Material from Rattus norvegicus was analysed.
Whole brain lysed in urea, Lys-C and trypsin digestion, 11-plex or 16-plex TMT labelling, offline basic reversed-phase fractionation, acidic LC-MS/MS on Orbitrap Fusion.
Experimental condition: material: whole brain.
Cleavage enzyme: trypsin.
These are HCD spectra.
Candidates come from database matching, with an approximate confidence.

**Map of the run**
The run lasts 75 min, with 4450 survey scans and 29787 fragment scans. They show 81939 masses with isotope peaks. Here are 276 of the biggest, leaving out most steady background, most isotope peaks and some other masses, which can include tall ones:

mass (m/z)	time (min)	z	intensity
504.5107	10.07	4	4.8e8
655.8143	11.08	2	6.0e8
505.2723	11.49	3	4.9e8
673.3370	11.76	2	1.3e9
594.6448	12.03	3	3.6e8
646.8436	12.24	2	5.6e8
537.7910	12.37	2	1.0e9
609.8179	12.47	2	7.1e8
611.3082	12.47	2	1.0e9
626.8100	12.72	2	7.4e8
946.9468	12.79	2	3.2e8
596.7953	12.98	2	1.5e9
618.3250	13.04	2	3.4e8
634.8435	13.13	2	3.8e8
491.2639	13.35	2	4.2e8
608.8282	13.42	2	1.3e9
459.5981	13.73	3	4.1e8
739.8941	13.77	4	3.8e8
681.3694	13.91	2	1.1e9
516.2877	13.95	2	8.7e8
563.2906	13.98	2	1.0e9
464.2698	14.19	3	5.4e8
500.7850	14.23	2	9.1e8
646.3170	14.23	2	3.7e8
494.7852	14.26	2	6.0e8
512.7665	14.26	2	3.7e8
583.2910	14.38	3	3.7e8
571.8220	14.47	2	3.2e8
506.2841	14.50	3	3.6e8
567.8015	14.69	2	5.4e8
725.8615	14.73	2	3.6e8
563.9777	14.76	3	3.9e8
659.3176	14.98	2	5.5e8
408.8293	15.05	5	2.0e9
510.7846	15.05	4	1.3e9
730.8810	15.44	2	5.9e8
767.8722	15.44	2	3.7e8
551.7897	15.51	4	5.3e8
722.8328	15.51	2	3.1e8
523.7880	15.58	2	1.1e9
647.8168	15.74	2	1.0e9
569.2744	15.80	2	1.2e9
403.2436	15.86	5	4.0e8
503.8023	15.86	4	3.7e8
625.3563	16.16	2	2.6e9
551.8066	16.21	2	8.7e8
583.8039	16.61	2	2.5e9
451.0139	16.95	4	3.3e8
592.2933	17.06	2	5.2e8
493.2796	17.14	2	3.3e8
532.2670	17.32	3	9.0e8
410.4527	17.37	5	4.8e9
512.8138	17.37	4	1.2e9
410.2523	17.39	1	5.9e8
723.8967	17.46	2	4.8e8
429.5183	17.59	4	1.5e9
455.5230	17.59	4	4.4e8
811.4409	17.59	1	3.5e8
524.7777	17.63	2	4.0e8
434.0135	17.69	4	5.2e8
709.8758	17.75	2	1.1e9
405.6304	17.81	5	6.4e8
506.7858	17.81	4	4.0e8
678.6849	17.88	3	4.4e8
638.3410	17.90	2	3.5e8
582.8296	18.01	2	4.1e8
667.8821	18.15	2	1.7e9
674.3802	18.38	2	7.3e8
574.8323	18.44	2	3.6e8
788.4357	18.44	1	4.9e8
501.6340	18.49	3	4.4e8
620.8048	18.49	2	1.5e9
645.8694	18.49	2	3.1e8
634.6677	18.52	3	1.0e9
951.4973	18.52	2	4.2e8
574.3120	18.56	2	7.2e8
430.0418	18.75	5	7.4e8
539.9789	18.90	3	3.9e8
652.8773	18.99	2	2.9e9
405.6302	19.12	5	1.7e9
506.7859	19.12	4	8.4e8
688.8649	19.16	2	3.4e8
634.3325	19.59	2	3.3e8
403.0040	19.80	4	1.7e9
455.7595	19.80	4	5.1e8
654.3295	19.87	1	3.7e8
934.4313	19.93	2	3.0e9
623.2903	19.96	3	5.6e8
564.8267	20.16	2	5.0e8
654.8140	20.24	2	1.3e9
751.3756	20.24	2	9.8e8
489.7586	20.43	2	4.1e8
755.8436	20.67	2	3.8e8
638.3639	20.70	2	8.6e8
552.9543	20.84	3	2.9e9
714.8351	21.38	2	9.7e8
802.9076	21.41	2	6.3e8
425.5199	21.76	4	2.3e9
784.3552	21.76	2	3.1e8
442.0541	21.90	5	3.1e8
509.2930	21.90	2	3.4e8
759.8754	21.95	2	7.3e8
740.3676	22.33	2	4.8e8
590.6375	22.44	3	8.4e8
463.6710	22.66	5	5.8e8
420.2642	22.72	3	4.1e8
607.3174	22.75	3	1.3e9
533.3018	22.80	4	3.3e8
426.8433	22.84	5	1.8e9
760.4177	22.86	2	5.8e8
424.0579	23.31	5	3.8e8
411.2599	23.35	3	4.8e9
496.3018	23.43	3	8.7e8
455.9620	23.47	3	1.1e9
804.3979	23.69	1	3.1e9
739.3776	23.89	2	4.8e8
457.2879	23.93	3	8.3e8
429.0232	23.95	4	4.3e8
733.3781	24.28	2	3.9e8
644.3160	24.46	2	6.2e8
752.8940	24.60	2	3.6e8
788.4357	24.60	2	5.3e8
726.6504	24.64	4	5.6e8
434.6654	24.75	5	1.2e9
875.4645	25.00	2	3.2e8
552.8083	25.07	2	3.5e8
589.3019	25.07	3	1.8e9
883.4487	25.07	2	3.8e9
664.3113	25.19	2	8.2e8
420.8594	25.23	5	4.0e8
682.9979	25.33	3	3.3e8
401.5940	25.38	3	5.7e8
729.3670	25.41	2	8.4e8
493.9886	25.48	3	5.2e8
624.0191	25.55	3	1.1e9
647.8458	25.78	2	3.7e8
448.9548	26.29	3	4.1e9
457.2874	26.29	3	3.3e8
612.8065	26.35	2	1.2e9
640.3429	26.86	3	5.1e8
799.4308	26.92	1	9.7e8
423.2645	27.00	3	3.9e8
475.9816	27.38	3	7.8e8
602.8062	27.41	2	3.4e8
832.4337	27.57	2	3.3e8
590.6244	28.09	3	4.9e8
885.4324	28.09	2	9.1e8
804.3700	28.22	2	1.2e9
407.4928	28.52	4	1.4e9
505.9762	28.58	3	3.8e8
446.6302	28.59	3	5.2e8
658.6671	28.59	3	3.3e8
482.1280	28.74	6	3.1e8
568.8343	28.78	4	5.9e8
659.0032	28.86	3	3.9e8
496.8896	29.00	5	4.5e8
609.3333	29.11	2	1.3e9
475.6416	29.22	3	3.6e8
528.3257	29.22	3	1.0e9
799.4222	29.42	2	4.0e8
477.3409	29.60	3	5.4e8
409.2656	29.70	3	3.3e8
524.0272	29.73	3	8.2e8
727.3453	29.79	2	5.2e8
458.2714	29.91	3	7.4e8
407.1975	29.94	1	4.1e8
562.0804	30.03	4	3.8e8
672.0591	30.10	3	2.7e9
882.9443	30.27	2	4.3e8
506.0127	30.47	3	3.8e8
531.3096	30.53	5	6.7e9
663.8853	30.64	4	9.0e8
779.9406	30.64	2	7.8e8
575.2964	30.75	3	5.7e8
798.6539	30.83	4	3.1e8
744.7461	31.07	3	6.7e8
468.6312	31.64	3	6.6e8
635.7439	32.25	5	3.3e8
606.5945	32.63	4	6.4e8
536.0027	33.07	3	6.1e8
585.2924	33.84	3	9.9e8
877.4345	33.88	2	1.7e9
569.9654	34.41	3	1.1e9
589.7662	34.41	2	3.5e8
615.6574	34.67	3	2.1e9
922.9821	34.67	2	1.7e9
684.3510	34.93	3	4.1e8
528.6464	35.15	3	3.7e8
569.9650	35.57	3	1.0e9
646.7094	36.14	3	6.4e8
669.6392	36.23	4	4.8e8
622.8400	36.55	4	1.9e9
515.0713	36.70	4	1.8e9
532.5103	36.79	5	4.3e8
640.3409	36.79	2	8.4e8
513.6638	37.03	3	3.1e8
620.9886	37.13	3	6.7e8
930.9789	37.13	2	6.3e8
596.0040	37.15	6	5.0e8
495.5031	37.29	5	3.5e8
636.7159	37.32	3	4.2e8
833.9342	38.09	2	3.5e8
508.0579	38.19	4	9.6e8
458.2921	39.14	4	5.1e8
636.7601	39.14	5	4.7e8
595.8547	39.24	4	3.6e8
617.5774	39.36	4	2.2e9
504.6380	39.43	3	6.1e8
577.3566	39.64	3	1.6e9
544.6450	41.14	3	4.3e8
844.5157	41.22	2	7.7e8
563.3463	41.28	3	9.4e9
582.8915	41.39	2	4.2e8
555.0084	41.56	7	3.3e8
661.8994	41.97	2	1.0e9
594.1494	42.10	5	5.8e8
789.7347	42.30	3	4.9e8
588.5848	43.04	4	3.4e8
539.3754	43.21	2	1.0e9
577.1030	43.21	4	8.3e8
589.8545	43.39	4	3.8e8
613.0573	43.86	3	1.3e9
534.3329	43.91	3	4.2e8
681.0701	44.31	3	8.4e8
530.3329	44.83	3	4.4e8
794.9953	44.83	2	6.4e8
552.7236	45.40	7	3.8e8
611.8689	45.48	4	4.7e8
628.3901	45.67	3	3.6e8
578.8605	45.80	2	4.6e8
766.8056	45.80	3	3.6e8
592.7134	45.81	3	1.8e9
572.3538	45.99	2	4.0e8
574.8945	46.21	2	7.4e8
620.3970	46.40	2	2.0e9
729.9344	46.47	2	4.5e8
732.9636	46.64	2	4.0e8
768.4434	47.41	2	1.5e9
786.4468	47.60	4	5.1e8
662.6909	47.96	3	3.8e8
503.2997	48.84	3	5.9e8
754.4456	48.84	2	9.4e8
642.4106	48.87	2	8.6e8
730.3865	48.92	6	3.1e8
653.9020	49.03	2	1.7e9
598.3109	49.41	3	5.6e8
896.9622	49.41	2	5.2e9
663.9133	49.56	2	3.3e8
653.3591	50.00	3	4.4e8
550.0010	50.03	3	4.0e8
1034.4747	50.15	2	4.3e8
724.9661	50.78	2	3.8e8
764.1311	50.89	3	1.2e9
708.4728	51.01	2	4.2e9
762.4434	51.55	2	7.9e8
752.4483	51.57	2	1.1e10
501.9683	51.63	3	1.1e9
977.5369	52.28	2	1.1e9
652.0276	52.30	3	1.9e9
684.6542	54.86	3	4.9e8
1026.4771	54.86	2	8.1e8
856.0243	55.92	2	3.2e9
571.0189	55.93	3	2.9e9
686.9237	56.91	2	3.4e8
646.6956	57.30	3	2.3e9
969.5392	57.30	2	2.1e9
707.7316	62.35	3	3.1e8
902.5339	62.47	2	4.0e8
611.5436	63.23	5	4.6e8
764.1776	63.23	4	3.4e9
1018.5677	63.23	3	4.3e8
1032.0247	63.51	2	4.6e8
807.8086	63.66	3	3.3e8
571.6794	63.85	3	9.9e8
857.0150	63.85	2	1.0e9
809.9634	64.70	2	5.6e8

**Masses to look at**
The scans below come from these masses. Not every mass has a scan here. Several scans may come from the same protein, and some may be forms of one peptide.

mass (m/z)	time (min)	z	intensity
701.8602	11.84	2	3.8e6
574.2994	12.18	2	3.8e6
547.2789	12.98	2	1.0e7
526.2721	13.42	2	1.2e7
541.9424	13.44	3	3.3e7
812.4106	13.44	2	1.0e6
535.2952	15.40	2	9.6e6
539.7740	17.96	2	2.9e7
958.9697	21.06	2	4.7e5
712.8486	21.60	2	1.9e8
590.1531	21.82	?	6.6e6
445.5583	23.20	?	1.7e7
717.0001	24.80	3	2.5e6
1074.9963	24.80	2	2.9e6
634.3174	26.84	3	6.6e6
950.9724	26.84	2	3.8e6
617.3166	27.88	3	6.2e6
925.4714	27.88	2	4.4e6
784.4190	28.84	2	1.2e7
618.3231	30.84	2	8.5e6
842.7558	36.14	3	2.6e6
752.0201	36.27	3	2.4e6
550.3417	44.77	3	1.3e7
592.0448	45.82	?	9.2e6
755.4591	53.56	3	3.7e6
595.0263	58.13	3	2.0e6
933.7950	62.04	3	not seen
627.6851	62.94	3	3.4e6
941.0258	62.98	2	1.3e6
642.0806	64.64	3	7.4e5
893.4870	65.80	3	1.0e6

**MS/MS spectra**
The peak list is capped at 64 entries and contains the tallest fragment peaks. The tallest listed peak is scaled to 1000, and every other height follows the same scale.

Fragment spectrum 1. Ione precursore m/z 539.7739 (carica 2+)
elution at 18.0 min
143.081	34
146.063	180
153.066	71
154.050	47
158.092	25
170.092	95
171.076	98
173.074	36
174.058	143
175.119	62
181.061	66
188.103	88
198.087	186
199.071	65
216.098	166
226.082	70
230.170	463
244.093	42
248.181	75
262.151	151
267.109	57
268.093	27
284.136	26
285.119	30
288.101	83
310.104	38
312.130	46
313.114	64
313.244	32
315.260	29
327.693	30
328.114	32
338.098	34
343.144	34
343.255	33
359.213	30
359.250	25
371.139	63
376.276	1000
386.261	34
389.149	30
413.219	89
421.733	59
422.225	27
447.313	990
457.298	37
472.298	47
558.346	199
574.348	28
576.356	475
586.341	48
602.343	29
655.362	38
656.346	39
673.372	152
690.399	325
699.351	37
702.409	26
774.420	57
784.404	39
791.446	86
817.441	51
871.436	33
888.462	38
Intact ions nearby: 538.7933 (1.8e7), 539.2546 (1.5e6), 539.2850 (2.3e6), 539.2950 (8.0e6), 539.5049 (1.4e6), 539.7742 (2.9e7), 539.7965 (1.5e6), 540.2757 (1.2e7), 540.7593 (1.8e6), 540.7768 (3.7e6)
Labelled peaks: 376.276 y1, 447.313 y2, 576.356 y3, 690.399 y4, 791.446 y5, 174.058 b1, 288.101 b2, 389.149 b3, 359.250 y1-17, 558.346 y3-18, 673.372 y4-17, 774.420 y5-17, 888.462 y6-17, 371.139 b3-18, 146.063 a1, 188.103 internal NT-28, 198.087 internal NT-18, 216.098 internal NT, 226.082 internal NE-18, 244.093 internal NE, 230.170 whole tag
Rank 1: [Acetyl]-MNTNEAK[TMT6plex]
Probability correct: 99%
Protein: Adenylate kinase isoenzyme 5 (Ak5, A6HWM1)

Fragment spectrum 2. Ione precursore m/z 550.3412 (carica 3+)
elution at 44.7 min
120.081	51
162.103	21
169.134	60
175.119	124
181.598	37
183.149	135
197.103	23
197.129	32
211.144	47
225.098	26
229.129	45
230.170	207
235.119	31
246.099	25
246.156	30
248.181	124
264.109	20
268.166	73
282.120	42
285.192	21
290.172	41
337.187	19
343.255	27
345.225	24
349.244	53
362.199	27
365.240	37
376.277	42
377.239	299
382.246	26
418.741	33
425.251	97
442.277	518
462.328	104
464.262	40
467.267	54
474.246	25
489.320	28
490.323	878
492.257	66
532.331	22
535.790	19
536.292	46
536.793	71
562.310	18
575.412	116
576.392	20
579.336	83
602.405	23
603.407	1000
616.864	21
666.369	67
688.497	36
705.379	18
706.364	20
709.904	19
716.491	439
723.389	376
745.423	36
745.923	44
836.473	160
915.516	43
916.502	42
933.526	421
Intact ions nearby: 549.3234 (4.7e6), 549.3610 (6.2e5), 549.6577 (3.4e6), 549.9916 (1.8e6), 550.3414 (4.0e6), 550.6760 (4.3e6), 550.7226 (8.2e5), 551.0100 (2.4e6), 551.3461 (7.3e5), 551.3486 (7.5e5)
Labelled peaks: 175.119 y1, 246.156 y2, 345.225 y3, 442.277 y4, 579.336 y5, 290.172 y5^2, 666.369 y6, 723.389 y7, 362.199 y7^2, 836.473 y8, 418.741 y8^2, 933.526 y9, 467.267 y9^2, 377.239 b1, 490.323 b2, 603.407 b3, 716.491 b4, 229.129 y2-17, 425.251 y4-17, 562.310 y5-17, 705.379 y7-18, 706.364 y7-17, 915.516 y9-18, 916.502 y9-17, 349.244 a1, 462.328 a2, 575.412 a3, 688.497 a4, 169.134 internal PV-28, 183.149 internal IP-28, 197.103 internal SH-28, 197.129 internal PV, 211.144 internal IP, 225.098 internal SH, 235.119 internal HP, 264.109 internal GSH-18, 268.166 internal PLG, 282.120 internal GSH, 492.257 internal PLGSH, 120.081 imm F, 230.170 whole tag
Rank 1: [TMT6plex]-FLIIPLGSHPVAR
Probability correct: 99%
Protein: Phosphofurin acidic cluster sorting protein 2 (Pacs2, D3ZJG4)

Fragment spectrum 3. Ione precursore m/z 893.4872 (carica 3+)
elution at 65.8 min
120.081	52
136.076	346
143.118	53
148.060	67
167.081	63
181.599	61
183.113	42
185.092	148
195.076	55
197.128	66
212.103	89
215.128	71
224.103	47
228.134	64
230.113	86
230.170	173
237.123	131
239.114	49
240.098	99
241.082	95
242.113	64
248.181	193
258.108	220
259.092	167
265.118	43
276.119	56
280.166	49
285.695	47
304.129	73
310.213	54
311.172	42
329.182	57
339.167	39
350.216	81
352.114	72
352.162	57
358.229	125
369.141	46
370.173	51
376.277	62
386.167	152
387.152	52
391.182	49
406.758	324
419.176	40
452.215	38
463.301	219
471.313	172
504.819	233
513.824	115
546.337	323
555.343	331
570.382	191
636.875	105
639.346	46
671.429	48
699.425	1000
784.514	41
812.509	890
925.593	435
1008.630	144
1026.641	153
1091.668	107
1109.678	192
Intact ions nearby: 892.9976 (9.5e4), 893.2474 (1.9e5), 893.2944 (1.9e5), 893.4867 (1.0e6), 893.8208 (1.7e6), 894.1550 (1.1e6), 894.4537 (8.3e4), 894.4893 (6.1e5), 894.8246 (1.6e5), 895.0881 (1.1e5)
Labelled peaks: 148.060 y1, 276.119 y2, 358.229 b1, 471.313 b2, 570.382 b3, 699.425 b4, 812.509 b5, 925.593 b6, 1026.641 b7, 258.108 y2-18, 259.092 y2-17, 386.167 y3-18, 387.152 y3-17, 1008.630 b7-18, 1109.678 b8-18, 671.429 a4, 784.514 a5, 212.103 internal TQ-18, 228.134 internal QV, 230.113 internal TQ, 237.123 internal TY-28, 265.118 internal TY, 311.172 internal TQV-18, 329.182 internal TQV, 136.076 imm Y, 230.170 whole tag
Rank 1: [TMT6plex]-QIVEILTTYASAVGIGTTQVQQE
Probability correct: 90%
Protein: MICOS complex subunit MIC60 (Immt, A0A8I6A9C1)

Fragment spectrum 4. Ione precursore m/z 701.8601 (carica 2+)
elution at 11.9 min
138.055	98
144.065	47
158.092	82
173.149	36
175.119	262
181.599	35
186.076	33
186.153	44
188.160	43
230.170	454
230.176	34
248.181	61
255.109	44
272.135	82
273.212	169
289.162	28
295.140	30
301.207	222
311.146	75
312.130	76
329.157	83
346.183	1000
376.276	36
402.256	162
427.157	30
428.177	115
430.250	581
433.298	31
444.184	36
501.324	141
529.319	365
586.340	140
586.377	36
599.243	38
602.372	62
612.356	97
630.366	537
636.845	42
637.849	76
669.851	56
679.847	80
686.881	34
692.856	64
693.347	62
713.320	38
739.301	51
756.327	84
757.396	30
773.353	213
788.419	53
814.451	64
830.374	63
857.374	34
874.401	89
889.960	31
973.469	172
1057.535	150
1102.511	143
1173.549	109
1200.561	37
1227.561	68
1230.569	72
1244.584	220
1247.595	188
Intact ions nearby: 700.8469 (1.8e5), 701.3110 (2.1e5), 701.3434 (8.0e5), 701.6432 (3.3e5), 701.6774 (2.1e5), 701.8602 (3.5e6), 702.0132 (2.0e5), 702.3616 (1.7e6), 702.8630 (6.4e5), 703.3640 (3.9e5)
Labelled peaks: 175.119 y1, 289.162 y2, 346.183 y3, 295.140 y5^2, 773.353 y7, 874.401 y8, 973.469 y9, 1102.511 y10, 301.207 b1, 430.250 b2, 529.319 b3, 630.366 b4, 814.451 b6, 1057.535 b8, 158.092 y1-17, 272.135 y2-17, 329.157 y3-17, 444.184 y4-17, 756.327 y7-17, 857.374 y8-17, 612.356 b4-18, 273.212 a1, 402.256 a2, 501.324 a3, 602.372 a4, 692.856 prec-18^2, 693.347 prec-17^2, 428.177 internal PSQD, 599.243 internal PSQDGN, 230.170 whole tag
Rank 1: [TMT6plex]-AEVTPSQDGNR
Probability correct: 99%
Protein: Kelch-like ECH-associated protein 1 (Keap1, P57790)

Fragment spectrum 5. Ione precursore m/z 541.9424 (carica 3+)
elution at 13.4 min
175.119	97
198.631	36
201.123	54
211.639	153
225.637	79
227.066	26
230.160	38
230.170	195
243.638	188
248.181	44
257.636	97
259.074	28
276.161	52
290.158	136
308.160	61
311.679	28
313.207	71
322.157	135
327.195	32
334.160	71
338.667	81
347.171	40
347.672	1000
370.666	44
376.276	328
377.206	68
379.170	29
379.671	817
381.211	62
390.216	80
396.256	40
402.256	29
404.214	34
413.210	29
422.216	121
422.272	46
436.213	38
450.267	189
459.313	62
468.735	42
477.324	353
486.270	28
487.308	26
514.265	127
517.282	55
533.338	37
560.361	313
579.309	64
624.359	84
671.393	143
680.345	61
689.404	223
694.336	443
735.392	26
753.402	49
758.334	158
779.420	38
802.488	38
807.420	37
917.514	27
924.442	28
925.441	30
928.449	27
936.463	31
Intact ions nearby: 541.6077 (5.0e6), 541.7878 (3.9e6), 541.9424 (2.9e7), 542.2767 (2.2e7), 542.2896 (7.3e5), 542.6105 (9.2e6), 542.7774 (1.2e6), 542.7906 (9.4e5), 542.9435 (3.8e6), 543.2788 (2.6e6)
Labelled peaks: 376.276 y1, 477.324 y2, 624.359 y3, 753.402 y4, 377.206 b1, 514.265 b2, 257.636 b2^2, 322.157 b3^2, 758.334 b4, 379.671 b4^2, 436.213 b5^2, 459.313 y2-18, 230.160 y2-18^2, 560.361 y3-64, 689.404 y4-64, 735.392 y4-18, 802.488 y5-64, 917.514 y6-64, 450.267 b2-64, 579.309 b3-64, 694.336 b4-64, 370.666 b4-18^2, 807.420 b5-64, 936.463 b6-64, 486.270 a2, 230.170 whole tag
Rank 1: [TMT6plex]-M[Oxidation]HEDIEM[Oxidation]TK[TMT6plex]
Probability correct: 99%
Protein: Excitatory amino acid transporter 2 (Slc1a2, P31596)

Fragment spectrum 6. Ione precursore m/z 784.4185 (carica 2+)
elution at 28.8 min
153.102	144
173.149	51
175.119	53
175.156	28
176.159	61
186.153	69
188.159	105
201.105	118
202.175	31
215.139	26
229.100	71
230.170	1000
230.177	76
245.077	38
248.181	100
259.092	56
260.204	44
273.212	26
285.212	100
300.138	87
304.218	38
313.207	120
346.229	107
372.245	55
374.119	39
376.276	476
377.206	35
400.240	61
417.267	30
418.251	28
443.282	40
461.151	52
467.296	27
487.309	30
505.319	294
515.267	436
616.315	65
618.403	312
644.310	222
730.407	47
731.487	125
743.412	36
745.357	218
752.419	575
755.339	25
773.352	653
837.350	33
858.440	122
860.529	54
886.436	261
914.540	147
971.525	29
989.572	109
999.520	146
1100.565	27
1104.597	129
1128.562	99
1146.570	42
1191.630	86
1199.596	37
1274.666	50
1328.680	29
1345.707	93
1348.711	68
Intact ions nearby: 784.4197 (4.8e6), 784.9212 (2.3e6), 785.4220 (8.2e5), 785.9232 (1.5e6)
Labelled peaks: 376.276 y1, 505.319 y2, 618.403 y3, 731.487 y4, 860.529 y5, 989.572 y6, 1104.597 y7, 1191.630 y8, 377.206 b1, 837.350 b5, 487.309 y2-18, 400.240 b2-64, 515.267 b3-64, 644.310 b4-64, 773.352 b5-64, 886.436 b6-64, 999.520 b7-64, 1128.562 b8-64, 752.419 prec-64^2, 374.119 internal DEE, 461.151 internal SDEE, 230.170 whole tag
Rank 1: [TMT6plex]-M[Oxidation]SDEEILEK[TMT6plex]
Probability correct: 99%
Protein: Serine/threonine-protein kinase PAK 1 (Pak1, P35465)

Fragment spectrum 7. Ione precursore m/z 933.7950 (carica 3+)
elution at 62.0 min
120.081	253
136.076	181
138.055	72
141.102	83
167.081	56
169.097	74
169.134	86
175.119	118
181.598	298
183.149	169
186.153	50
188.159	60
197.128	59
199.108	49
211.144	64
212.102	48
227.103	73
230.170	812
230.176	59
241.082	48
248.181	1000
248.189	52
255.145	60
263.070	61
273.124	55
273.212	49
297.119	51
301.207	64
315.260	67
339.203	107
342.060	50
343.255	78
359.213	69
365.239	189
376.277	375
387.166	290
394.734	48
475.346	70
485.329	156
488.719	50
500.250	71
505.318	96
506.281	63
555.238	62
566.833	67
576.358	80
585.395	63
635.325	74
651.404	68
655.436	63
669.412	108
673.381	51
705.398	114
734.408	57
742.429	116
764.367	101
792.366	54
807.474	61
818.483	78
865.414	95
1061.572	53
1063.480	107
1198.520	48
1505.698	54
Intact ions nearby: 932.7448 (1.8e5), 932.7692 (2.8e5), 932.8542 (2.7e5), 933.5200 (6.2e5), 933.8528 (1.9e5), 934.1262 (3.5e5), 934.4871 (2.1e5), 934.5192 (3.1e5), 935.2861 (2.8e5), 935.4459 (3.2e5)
Labelled peaks: 376.277 y1, 505.318 y2, 576.358 y3, 705.398 y4, 818.483 y5, 1061.572 y7, 359.213 b1, 506.281 b2, 635.325 b3, 764.367 b4, 865.414 b5, 1198.520 b8, 1063.480 b7-64, 120.081 imm F, 230.170 whole tag
Rank 1: [TMT6plex]-EFEETM[Oxidation]DALQADIDQLEAEK[TMT6plex]
Probability correct: 99%
Protein: Dynactin subunit 1 (Dctn1, P28023)

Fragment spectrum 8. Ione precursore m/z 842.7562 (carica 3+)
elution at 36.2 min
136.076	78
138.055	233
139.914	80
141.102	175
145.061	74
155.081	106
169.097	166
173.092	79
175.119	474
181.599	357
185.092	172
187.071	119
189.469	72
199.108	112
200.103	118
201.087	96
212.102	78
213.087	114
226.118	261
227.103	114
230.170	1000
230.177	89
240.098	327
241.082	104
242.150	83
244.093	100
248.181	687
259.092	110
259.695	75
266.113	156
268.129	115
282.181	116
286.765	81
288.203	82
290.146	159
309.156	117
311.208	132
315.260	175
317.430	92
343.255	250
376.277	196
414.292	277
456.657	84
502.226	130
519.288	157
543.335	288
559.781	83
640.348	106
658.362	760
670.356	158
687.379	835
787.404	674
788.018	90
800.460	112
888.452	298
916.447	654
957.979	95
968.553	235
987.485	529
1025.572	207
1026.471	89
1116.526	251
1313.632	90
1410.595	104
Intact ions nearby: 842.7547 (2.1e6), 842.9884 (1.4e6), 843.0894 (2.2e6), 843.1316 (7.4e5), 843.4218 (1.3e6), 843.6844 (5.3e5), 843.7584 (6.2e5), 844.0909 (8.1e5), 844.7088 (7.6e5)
Labelled peaks: 175.119 y1, 288.203 y2, 519.288 y5, 687.379 y7, 800.460 y8, 968.553 y10, 1025.572 y11, 343.255 b1, 414.292 b2, 543.335 b3, 658.362 b4, 787.404 b5, 916.447 b6, 987.485 b7, 1116.526 b8, 670.356 y7-17, 640.348 b4-18, 315.260 a1, 888.452 a6, 141.102 internal PA-28, 145.061 internal GS, 155.081 internal GP, 169.097 internal PA, 173.092 internal AE-28, 187.071 internal GE, 200.103 internal QA, 201.087 internal AE, 226.118 internal GPA, 241.082 internal EE-18, 244.093 internal GEG, 259.092 internal EE, 282.181 internal PAL, 230.170 whole tag
Rank 1: [TMT6plex]-LAEDEEAEQAGEGPALPAGSSLR
Probability correct: 99%
Protein: A-type voltage-gated potassium channel KCND1 (Kcnd1, D3ZYK3)

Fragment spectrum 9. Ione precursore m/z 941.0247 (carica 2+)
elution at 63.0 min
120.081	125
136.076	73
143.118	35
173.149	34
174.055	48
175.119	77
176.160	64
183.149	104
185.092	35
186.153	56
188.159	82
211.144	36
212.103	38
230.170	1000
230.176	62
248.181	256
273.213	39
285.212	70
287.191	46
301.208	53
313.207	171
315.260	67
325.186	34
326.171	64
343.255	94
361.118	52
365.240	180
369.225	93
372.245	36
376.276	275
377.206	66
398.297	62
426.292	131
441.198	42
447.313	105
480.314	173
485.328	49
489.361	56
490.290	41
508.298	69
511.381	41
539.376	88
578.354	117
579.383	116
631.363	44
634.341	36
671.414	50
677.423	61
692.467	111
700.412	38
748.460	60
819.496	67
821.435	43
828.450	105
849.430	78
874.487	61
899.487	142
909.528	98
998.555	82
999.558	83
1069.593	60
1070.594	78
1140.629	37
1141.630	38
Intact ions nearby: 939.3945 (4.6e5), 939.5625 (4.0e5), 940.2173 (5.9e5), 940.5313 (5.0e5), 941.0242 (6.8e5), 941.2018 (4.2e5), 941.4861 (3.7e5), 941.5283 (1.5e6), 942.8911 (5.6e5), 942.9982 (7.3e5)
Labelled peaks: 376.276 y1, 447.313 y2, 578.354 y3, 677.423 y4, 748.460 y5, 819.496 y6, 377.206 b1, 490.290 b2, 426.292 b2-64, 539.376 b3-64, 828.450 b5-64, 899.487 b6-64, 998.555 b7-64, 1069.593 b8-64, 1140.629 b9-64, 230.170 whole tag, 999.558 b7-64 isotope, 1070.594 b8-64 isotope, 1141.630 b9-64 isotope
Rank 1: [TMT6plex]-M[Oxidation]LLC[Carbamidomethyl]EAVAAVMAK[TMT6plex]
Probability correct: 90%
Protein: Arginine--tRNA ligase, cytoplasmic (Rars1, P40329)

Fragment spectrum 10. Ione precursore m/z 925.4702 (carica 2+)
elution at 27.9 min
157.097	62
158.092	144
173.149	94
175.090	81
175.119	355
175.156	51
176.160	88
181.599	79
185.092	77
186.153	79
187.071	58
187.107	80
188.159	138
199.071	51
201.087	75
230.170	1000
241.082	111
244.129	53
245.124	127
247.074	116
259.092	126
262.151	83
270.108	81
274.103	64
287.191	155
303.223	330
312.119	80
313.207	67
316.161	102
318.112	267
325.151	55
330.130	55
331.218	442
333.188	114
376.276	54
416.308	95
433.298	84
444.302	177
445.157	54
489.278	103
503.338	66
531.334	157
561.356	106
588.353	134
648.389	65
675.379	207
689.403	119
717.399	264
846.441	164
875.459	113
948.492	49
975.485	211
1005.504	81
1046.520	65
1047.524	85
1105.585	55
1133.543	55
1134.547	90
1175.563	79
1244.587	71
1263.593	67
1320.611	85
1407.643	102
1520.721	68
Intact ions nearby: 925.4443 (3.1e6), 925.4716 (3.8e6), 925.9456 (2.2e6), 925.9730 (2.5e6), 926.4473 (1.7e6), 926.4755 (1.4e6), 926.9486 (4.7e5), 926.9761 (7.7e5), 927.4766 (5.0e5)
Labelled peaks: 175.119 y1, 262.151 y2, 333.188 y3, 489.278 y5, 675.379 y7, 875.459 y9, 1133.543 y11, 331.218 b1, 444.302 b2, 531.334 b3, 588.353 b4, 717.399 b5, 846.441 b6, 975.485 b7, 1046.520 b8, 1175.563 b9, 158.092 y1-17, 245.124 y2-17, 316.161 y3-17, 1244.587 b10-18, 303.223 a1, 416.308 a2, 503.338 a3, 689.403 a5, 157.097 internal VG, 187.071 internal GE, 187.107 internal SV, 201.087 internal EA, 241.082 internal EE-18, 244.129 internal SVG, 259.092 internal EE, 274.103 internal SGE, 312.119 internal EEA-18, 330.130 internal EEA, 445.157 internal GEEE, 230.170 whole tag
Rank 1: [TMT6plex]-TLSGEEEAESVGVASR
Probability correct: 99%
Protein: BLOC-1-related complex subunit 6 (Borcs6, Q66H43)

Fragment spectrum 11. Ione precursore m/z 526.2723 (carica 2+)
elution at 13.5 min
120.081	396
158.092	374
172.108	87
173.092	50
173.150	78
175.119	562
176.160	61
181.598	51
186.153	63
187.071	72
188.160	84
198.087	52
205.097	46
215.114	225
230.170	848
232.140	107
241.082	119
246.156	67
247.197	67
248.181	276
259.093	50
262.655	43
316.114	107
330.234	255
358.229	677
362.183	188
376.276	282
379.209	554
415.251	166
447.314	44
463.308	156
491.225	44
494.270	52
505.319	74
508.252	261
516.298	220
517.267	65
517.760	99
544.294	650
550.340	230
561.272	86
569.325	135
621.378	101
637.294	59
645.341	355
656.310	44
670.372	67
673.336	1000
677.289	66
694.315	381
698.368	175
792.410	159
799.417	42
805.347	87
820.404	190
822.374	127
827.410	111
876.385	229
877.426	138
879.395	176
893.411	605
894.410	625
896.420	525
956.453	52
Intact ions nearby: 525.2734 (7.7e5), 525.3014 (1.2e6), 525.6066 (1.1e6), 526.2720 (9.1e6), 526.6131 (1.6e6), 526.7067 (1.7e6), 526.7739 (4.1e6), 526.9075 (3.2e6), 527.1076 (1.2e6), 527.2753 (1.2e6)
Labelled peaks: 175.119 y1, 232.140 y2, 379.209 y3, 508.252 y4, 637.294 y5, 694.315 y6, 358.229 b1, 415.251 b2, 544.294 b3, 673.336 b4, 820.404 b5, 877.426 b6, 158.092 y1-17, 215.114 y2-17, 362.183 y3-17, 491.225 y4-17, 677.289 y6-17, 656.310 b4-17, 330.234 a1, 516.298 a3, 645.341 a4, 792.410 a5, 517.267 prec-18^2, 517.760 prec-17^2, 187.071 internal GE, 205.097 internal FG, 241.082 internal EE-18, 259.093 internal EE, 316.114 internal GEE, 120.081 imm F, 230.170 whole tag
Rank 1: [TMT6plex]-QGEEFGR
Probability correct: 99%
Protein: Adenylate kinase isoenzyme 5 (Ak5, A6HWM1)

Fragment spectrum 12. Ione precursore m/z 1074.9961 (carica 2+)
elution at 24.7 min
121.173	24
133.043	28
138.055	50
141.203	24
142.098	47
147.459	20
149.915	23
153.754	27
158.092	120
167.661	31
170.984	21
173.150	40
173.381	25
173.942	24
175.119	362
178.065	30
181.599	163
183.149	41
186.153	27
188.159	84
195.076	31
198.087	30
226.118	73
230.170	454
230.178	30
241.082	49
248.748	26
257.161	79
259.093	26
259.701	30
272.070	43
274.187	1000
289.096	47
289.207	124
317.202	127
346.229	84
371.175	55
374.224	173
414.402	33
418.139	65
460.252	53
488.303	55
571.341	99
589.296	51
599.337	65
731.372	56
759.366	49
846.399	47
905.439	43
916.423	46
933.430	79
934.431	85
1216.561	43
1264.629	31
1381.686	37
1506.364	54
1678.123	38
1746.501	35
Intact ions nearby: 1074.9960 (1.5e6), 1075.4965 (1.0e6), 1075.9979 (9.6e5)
Labelled peaks: 175.119 y1, 274.187 y2, 460.252 y4, 589.296 y5, 1216.561 y10, 317.202 b1, 374.224 b2, 599.337 b4, 759.366 b5, 846.399 b6, 933.430 b7, 158.092 y1-17, 257.161 y2-17, 289.207 a1, 346.229 a2, 571.341 a4, 731.372 a5, 905.439 a7, 226.118 internal PQ, 241.082 internal EE-18, 259.093 internal EE, 289.096 internal QC[Carbamidomethyl], 371.175 internal PIC[Carbamidomethyl], 418.139 internal C[Carbamidomethyl]QE, 133.043 imm C(cam), 230.170 whole tag, 934.431 b7 isotope
Rank 1: [TMT6plex]-SGPQC[Carbamidomethyl]SSPIC[Carbamidomethyl]QEEADVR
Probability correct: 99%
Protein: Palmdelphin (Palmd, Q4KM62)

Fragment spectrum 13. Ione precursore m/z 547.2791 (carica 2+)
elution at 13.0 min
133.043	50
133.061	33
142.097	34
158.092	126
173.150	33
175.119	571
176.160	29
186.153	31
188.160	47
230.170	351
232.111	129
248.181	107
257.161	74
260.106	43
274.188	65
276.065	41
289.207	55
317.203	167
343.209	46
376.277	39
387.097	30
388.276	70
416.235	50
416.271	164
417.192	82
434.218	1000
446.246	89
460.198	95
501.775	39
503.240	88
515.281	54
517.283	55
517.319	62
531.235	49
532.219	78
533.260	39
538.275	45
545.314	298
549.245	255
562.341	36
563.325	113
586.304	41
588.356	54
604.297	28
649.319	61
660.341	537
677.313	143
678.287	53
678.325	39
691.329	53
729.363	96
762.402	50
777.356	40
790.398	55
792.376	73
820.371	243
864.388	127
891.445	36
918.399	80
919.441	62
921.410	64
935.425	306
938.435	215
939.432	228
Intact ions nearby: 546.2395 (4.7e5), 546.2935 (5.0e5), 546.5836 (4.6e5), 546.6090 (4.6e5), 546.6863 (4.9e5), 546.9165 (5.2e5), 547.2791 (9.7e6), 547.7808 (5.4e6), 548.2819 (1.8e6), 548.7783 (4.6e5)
Labelled peaks: 175.119 y1, 678.325 y5, 416.235 b2, 517.283 b3, 677.313 b4, 790.398 b5, 919.441 b6, 158.092 y1-17, 649.319 a4, 762.402 a5, 891.445 a6, 538.275 prec-18^2, 133.043 imm C(cam), 230.170 whole tag
Rank 1: [TMT6plex]-GETC[Carbamidomethyl]LER
Probability correct: 95%
Protein: Peptide-N(4)-(N-acetyl-beta-glucosaminyl)asparagine amidase (Ngly1, Q5XI55)

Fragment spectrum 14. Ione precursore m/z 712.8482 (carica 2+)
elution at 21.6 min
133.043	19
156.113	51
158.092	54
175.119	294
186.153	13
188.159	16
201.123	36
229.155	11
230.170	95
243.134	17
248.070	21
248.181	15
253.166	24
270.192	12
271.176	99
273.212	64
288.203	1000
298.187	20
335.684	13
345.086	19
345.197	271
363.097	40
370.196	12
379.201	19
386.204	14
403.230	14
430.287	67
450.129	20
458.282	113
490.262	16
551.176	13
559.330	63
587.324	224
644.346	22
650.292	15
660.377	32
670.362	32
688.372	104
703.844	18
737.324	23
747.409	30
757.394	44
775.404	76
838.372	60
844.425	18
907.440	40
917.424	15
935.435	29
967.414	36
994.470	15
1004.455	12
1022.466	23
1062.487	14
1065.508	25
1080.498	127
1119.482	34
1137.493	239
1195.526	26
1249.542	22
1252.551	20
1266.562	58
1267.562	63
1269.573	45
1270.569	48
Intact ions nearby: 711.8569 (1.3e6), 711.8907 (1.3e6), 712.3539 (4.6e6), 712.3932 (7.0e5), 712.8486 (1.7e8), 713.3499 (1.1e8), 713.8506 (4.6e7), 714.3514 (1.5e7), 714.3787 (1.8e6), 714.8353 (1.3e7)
Labelled peaks: 175.119 y1, 288.203 y2, 403.230 y3, 490.262 y4, 650.292 y5, 737.324 y6, 838.372 y7, 967.414 y8, 1080.498 y9, 345.197 b1, 458.282 b2, 587.324 b3, 688.372 b4, 775.404 b5, 935.435 b6, 1022.466 b7, 1137.493 b8, 158.092 y1-17, 270.192 y2-18, 271.176 y2-17, 386.204 y3-17, 1062.487 y9-18, 670.362 b4-18, 757.394 b5-18, 917.424 b6-18, 1004.455 b7-18, 1119.482 b8-18, 430.287 a2, 559.330 a3, 660.377 a4, 747.409 a5, 907.440 a6, 994.470 a7, 703.844 prec-18^2, 243.134 internal LE, 248.070 internal SC[Carbamidomethyl], 345.086 internal C[Carbamidomethyl]SD-18, 363.097 internal C[Carbamidomethyl]SD, 450.129 internal SC[Carbamidomethyl]SD, 133.043 imm C(cam), 230.170 whole tag
Rank 1: [TMT6plex]-DLETSC[Carbamidomethyl]SDIR
Probability correct: 99%
Protein: Dynactin subunit 1 (Dctn1, P28023)

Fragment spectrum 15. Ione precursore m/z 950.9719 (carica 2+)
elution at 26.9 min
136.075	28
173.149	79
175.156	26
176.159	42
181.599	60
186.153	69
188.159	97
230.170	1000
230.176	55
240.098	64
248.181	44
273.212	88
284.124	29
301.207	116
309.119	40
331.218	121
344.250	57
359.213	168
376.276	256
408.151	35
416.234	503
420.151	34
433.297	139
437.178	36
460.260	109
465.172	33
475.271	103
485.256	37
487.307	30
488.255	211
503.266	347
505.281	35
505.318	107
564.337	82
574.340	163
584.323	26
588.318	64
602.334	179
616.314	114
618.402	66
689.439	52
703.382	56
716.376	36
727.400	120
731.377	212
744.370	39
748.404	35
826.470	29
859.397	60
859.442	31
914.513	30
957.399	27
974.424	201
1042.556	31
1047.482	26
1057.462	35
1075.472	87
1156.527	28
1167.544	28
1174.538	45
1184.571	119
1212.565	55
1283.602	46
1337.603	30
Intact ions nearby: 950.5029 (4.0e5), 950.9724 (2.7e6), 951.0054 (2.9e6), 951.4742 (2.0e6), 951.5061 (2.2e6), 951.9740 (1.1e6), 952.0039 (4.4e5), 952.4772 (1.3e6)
Labelled peaks: 376.276 y1, 433.297 y2, 564.337 y3, 727.400 y4, 826.470 y5, 359.213 b1, 488.255 b2, 616.314 b3, 744.370 b4, 859.397 b5, 974.424 b6, 1075.472 b7, 1174.538 b8, 1337.603 b9, 957.399 b6-17, 1057.462 b7-18, 1156.527 b8-18, 331.218 a1, 460.260 a2, 588.318 a3, 716.376 a4, 1047.482 a7, 136.075 imm Y, 230.170 whole tag
Rank 1: [TMT6plex]-EEQQDDTVYMGK[TMT6plex]
Probability correct: 99%
Protein: Dynactin subunit 1 (Dctn1, P28023)

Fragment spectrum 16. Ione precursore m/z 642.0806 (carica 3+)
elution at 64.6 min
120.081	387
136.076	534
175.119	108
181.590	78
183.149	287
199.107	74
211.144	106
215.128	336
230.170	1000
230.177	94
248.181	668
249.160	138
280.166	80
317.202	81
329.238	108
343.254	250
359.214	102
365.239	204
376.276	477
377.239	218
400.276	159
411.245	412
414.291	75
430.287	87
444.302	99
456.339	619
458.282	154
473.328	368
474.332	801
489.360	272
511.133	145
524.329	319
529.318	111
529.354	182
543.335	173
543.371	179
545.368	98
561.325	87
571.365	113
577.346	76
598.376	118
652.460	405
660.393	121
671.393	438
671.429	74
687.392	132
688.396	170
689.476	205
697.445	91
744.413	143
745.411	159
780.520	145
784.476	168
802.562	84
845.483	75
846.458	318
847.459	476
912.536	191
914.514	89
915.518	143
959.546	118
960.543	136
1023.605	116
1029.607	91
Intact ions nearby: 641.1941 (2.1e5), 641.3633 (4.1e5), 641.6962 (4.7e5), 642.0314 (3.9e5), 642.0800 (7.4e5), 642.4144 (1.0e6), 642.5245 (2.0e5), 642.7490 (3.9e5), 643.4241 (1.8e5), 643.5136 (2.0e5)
Labelled peaks: 376.276 y1, 489.360 y2, 689.476 y4, 802.562 y5, 414.291 b2, 543.335 b3, 671.393 b4, 784.476 b5, 912.536 b6, 230.170 whole tag
Rank 1: [TMT6plex]-ALEQLQPLLSLLK[TMT6plex]
Probability correct: 90%
Protein: Dynamin-binding protein (Dnmbp, M0R4F8)

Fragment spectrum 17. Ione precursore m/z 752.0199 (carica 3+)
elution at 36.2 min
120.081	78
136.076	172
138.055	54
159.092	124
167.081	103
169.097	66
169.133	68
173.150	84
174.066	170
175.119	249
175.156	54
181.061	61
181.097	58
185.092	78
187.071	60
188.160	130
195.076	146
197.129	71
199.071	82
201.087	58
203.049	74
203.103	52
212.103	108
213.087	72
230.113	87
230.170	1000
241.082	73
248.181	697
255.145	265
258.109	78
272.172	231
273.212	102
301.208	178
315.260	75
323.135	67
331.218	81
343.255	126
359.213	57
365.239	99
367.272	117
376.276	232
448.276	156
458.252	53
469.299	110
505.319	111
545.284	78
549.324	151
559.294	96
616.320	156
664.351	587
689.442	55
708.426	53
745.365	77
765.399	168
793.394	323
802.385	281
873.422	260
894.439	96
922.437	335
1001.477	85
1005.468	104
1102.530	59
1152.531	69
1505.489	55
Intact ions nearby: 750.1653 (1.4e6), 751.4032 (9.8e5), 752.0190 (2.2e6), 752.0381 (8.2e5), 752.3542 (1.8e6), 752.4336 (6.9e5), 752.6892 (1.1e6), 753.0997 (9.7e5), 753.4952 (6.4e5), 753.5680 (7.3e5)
Labelled peaks: 175.119 y1, 272.172 y2, 458.252 y3, 545.284 y4, 616.320 y5, 745.365 y6, 802.385 y7, 873.422 y8, 1001.477 y9, 1102.530 y10, 301.208 b1, 448.276 b2, 549.324 b3, 664.351 b4, 793.394 b5, 922.437 b6, 1152.531 b8, 255.145 y2-17, 1005.468 b7-18, 273.212 a1, 765.399 a5, 894.439 a6, 187.071 internal GE, 201.087 internal EA, 212.103 internal TQ-18, 230.113 internal TQ, 258.109 internal AGE, 120.081 imm F, 159.092 imm W, 230.170 whole tag
Rank 1: [TMT6plex]-AFTDEETETQAGEASWPR
Probability correct: 99%
Protein: DM1 locus, WD repeat containing (Dmwd, F1M3D2)

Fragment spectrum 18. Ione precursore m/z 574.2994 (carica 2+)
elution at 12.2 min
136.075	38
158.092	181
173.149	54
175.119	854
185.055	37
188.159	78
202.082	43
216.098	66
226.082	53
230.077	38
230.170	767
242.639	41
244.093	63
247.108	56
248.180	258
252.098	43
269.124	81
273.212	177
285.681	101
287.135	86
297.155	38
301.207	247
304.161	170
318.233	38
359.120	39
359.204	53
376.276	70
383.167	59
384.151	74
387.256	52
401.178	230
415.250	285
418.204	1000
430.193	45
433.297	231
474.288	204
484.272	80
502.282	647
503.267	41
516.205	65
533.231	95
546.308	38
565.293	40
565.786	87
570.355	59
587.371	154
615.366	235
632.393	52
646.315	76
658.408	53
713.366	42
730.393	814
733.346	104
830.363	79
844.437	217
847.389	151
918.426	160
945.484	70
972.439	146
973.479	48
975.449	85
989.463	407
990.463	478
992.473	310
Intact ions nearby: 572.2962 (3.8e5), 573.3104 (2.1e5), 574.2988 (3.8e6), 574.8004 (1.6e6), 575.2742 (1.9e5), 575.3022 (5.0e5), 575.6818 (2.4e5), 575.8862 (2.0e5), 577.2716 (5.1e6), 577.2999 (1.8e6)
Labelled peaks: 175.119 y1, 304.161 y2, 418.204 y3, 533.231 y4, 646.315 y5, 733.346 y6, 847.389 y7, 301.207 b1, 415.250 b2, 502.282 b3, 615.366 b4, 730.393 b5, 844.437 b6, 973.479 b7, 158.092 y1-17, 287.135 y2-17, 401.178 y3-17, 516.205 y4-17, 830.363 y7-17, 484.272 b3-18, 713.366 b5-17, 273.212 a1, 387.256 a2, 474.288 a3, 587.371 a4, 945.484 a7, 565.293 prec-18^2, 565.786 prec-17^2, 202.082 internal NS, 216.098 internal NE-28, 226.082 internal NE-18, 230.077 internal DN, 244.093 internal NE, 359.120 internal DNE, 430.193 internal NSLD, 230.170 whole tag
Rank 1: [TMT6plex]-ANSLDNER
Probability correct: 99%
Protein: Phosphofurin acidic cluster sorting protein 2 (Pacs2, D3ZJG4)

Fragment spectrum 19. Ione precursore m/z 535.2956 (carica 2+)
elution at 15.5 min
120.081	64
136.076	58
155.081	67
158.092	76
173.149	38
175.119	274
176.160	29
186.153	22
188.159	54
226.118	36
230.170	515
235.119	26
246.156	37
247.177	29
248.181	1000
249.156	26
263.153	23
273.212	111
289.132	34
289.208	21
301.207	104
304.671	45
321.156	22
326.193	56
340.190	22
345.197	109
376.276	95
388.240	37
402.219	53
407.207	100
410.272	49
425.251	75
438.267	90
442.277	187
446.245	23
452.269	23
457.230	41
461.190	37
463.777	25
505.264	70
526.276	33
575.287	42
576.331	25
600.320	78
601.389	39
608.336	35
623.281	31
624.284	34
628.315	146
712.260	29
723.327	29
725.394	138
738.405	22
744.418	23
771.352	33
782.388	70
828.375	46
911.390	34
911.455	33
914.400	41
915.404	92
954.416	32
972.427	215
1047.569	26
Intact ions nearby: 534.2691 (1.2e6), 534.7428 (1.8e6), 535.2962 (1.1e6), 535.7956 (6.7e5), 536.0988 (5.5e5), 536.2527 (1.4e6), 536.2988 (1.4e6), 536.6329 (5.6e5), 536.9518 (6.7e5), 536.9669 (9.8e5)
Labelled peaks: 175.119 y1, 442.277 y4, 725.394 y7, 345.197 b1, 402.219 b2, 628.315 b4, 782.388 b6, 158.092 y1-17, 425.251 y4-17, 600.320 a4, 230.170 whole tag
Rank 1: [TMT6plex]-DGPEPGLR
Probability correct: 95%
Protein: Diacylglycerol kinase alpha (Dgka, P51556)

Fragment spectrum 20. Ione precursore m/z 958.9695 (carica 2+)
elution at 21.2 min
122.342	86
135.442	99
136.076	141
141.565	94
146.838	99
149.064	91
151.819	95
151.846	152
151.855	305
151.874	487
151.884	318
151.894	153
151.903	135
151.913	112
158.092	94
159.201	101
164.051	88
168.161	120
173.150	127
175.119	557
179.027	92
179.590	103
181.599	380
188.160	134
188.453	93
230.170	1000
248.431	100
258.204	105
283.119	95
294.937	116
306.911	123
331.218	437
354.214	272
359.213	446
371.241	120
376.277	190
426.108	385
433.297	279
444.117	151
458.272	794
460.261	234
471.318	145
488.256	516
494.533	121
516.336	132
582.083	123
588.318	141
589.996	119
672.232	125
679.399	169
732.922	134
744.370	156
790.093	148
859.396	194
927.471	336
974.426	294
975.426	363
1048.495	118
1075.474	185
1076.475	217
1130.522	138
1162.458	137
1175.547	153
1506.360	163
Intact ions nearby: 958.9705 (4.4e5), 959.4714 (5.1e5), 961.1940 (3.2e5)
Compared with scan 15, this peptide measures about 16.00 Da heavier. Recurring here: scan 15's b1, b2, b4, b5, b6, b7, y1 and y2.
Labelled peaks: 376.277 y1, 433.297 y2, 359.213 b1, 488.256 b2, 744.370 b4, 859.396 b5, 974.426 b6, 1075.474 b7, 516.336 y3-64, 679.399 y4-64, 331.218 a1, 460.261 a2, 588.318 a3, 136.076 imm Y, 230.170 whole tag, 975.426 b6 isotope, 1076.475 b7 isotope
Rank 1: [TMT6plex]-EEQQDDTVYM[Oxidation]GK[TMT6plex]
Probability correct: 98%
Protein: Dynactin subunit 1 (Dctn1, P28023)

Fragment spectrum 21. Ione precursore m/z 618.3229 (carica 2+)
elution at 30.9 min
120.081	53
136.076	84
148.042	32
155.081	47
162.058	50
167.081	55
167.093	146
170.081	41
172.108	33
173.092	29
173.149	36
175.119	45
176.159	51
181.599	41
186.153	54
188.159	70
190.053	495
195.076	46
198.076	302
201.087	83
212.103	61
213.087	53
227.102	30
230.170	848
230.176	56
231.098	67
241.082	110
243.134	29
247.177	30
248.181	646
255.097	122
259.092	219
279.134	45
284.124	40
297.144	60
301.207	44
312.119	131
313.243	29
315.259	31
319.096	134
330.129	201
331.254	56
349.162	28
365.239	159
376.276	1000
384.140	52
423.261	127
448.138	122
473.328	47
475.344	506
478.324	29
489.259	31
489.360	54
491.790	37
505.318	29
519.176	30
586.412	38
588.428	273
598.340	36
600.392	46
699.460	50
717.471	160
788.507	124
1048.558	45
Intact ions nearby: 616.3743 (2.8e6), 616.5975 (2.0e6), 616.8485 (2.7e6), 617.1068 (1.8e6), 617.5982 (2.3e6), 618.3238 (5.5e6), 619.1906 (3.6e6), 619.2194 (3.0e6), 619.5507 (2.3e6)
Labelled peaks: 376.276 y1, 475.344 y2, 588.428 y3, 717.471 y4, 788.507 y5, 190.053 b1, 319.096 b2, 448.138 b3, 519.176 b4, 699.460 y4-18, 255.097 b2-64, 384.140 b3-64, 162.058 a1, 312.119 internal EEA-18, 330.129 internal EEA, 230.170 whole tag
Rank 1: [Acetyl]-M[Oxidation]EEAELVK[TMT6plex]
Probability correct: 99%
Protein: Palmdelphin (Palmd, Q4KM62)

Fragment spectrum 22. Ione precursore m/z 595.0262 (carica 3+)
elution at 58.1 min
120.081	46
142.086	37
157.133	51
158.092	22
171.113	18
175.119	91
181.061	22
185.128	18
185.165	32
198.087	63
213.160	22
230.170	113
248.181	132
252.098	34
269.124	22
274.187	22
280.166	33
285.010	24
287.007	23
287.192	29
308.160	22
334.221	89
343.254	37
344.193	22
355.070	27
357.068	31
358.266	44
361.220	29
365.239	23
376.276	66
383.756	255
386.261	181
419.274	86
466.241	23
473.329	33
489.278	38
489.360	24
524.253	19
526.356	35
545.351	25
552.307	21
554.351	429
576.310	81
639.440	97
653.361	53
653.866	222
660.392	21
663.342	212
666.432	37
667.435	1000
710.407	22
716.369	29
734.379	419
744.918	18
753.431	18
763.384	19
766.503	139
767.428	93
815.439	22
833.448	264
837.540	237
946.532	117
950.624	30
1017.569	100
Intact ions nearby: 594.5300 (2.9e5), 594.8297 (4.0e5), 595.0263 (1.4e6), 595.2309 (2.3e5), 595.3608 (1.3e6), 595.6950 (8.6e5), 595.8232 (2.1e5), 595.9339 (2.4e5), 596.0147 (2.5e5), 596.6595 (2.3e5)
Labelled peaks: 175.119 y1, 274.187 y2, 361.220 y3, 489.278 y4, 576.310 y5, 663.342 y6, 734.379 y7, 833.448 y8, 946.532 y9, 1017.569 y10, 287.192 b1, 386.261 b2, 554.351 b4, 667.435 b5, 766.503 b6, 837.540 b7, 950.624 b8, 158.092 y1-17, 344.193 y3-17, 716.369 y7-18, 815.439 y8-18, 358.266 a2, 526.356 a4, 639.440 a5, 157.133 internal AL-28, 171.113 internal VA, 185.128 internal AL, 185.165 internal LV-28, 213.160 internal LV, 230.170 whole tag
Rank 1: [TMT6plex]-GVPALVALVASSQSVR
Probability correct: 99%
Protein: Splicing regulator ARVCF (Arvcf, B4F7F3)

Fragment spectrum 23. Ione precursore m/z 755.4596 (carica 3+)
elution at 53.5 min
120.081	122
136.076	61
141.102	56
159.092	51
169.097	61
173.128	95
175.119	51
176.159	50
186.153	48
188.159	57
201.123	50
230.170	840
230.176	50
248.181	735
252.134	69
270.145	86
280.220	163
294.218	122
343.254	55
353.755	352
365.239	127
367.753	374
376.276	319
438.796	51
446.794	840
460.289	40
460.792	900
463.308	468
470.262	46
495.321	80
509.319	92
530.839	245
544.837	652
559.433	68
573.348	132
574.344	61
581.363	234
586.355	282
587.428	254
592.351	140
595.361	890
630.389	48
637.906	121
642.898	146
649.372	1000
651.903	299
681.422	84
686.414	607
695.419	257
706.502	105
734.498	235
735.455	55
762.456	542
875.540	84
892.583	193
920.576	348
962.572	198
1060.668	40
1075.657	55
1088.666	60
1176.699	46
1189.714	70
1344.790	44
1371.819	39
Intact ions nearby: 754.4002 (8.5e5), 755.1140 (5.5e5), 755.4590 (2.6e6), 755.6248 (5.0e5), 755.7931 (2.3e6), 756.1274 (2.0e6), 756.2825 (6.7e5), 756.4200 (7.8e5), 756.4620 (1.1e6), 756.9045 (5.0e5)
Labelled peaks: 376.276 y1, 463.308 y2, 592.351 y3, 649.372 y4, 762.456 y5, 875.540 y6, 962.572 y7, 1075.657 y8, 1176.699 y9, 1344.790 y11, 587.428 b1, 294.218 b1^2, 734.498 b2, 367.753 b2^2, 920.576 b3, 460.792 b3^2, 509.319 b4^2, 1088.666 b5, 544.837 b5^2, 1189.714 b6, 595.361 b6^2, 651.903 b7^2, 695.419 b8^2, 574.344 y3-18, 586.355 b6-18^2, 642.898 b7-18^2, 1371.819 b8-18, 686.414 b8-18^2, 559.433 a1, 706.502 a2, 892.583 a3, 1060.668 a5, 141.102 internal PA-28, 169.097 internal PA, 173.128 internal LS-28, 201.123 internal LS, 252.134 internal PAT-18, 270.145 internal PAT, 470.262 internal PATLS, 120.081 imm F, 159.092 imm W, 230.170 whole tag
Rank 1: [TMT6plex]-K[TMT6plex]FWPATLSILGESK[TMT6plex]
Probability correct: 99%
Protein: Alsin (Als2, P0C5Y8)

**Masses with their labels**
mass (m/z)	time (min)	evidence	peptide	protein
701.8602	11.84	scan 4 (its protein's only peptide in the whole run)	[TMT6plex]-AEVTPSQDGNR	Keap1 (rests on one peptide)
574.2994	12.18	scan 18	[TMT6plex]-ANSLDNER	Pacs2
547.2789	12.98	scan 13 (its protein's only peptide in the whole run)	[TMT6plex]-GETC[Carbamidomethyl]LER	Ngly1 (rests on one peptide)
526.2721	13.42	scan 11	[TMT6plex]-QGEEFGR	Ak5
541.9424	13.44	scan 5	[TMT6plex]-M[Oxidation]HEDIEM[Oxidation]TK[TMT6plex]	Slc1a2
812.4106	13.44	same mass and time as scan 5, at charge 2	[TMT6plex]-M[Oxidation]HEDIEM[Oxidation]TK[TMT6plex]	Slc1a2
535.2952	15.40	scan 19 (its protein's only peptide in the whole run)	[TMT6plex]-DGPEPGLR	Dgka (rests on one peptide)
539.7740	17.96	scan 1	[Acetyl]-MNTNEAK[TMT6plex]	Ak5
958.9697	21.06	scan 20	[TMT6plex]-EEQQDDTVYM[Oxidation]GK[TMT6plex]	Dctn1
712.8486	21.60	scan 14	[TMT6plex]-DLETSC[Carbamidomethyl]SDIR	Dctn1
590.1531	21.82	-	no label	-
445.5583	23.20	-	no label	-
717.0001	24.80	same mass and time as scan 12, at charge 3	[TMT6plex]-SGPQC[Carbamidomethyl]SSPIC[Carbamidomethyl]QEEADVR	Palmd
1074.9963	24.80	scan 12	[TMT6plex]-SGPQC[Carbamidomethyl]SSPIC[Carbamidomethyl]QEEADVR	Palmd
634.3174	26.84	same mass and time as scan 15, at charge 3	[TMT6plex]-EEQQDDTVYMGK[TMT6plex]	Dctn1
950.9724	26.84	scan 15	[TMT6plex]-EEQQDDTVYMGK[TMT6plex]	Dctn1
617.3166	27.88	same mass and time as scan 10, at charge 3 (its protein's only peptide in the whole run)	[TMT6plex]-TLSGEEEAESVGVASR	Borcs6 (rests on one peptide)
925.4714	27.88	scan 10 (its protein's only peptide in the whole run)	[TMT6plex]-TLSGEEEAESVGVASR	Borcs6 (rests on one peptide)
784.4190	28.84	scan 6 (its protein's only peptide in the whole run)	[TMT6plex]-M[Oxidation]SDEEILEK[TMT6plex]	Pak1 (rests on one peptide)
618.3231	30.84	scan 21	[Acetyl]-M[Oxidation]EEAELVK[TMT6plex]	Palmd
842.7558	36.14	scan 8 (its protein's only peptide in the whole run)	[TMT6plex]-LAEDEEAEQAGEGPALPAGSSLR	Kcnd1 (rests on one peptide)
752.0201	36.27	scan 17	[TMT6plex]-AFTDEETETQAGEASWPR	Dmwd
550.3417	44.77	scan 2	[TMT6plex]-FLIIPLGSHPVAR	Pacs2
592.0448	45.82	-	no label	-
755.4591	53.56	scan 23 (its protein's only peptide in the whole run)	[TMT6plex]-K[TMT6plex]FWPATLSILGESK[TMT6plex]	Als2 (rests on one peptide)
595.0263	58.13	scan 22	[TMT6plex]-GVPALVALVASSQSVR	Arvcf
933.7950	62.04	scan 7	[TMT6plex]-EFEETM[Oxidation]DALQADIDQLEAEK[TMT6plex]	Dctn1
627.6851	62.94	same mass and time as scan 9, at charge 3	[TMT6plex]-M[Oxidation]LLC[Carbamidomethyl]EAVAAVMAK[TMT6plex]	Rars1
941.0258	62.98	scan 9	[TMT6plex]-M[Oxidation]LLC[Carbamidomethyl]EAVAAVMAK[TMT6plex]	Rars1
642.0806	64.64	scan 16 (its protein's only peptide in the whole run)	[TMT6plex]-ALEQLQPLLSLLK[TMT6plex]	Dnmbp (rests on one peptide)
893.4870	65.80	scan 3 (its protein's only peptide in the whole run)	[TMT6plex]-QIVEILTTYASAVGIGTTQVQQE	Immt (rests on one peptide)

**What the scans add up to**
- Scans 1 and 11: 2 peptides of Adenylate kinase isoenzyme 5 (Ak5, A6HWM1). These scans cover residues 1-7 and 469-475 of its 562 residues.
- Scans 2 and 18: 2 peptides of Phosphofurin acidic cluster sorting protein 2 (Pacs2, D3ZJG4). These scans cover residues 451-458 and 584-596 of its 902 residues.
- Scans 7, 14, 15 and 20: 3 peptides of Dynactin subunit 1 (Dctn1, P28023). These scans cover residues 785-794, 1010-1029 and 1238-1249 of its 1280 residues.
- Scans 12 and 21: 2 peptides of Palmdelphin (Palmd, Q4KM62). These scans cover residues 1-8 and 380-396 of its 551 residues.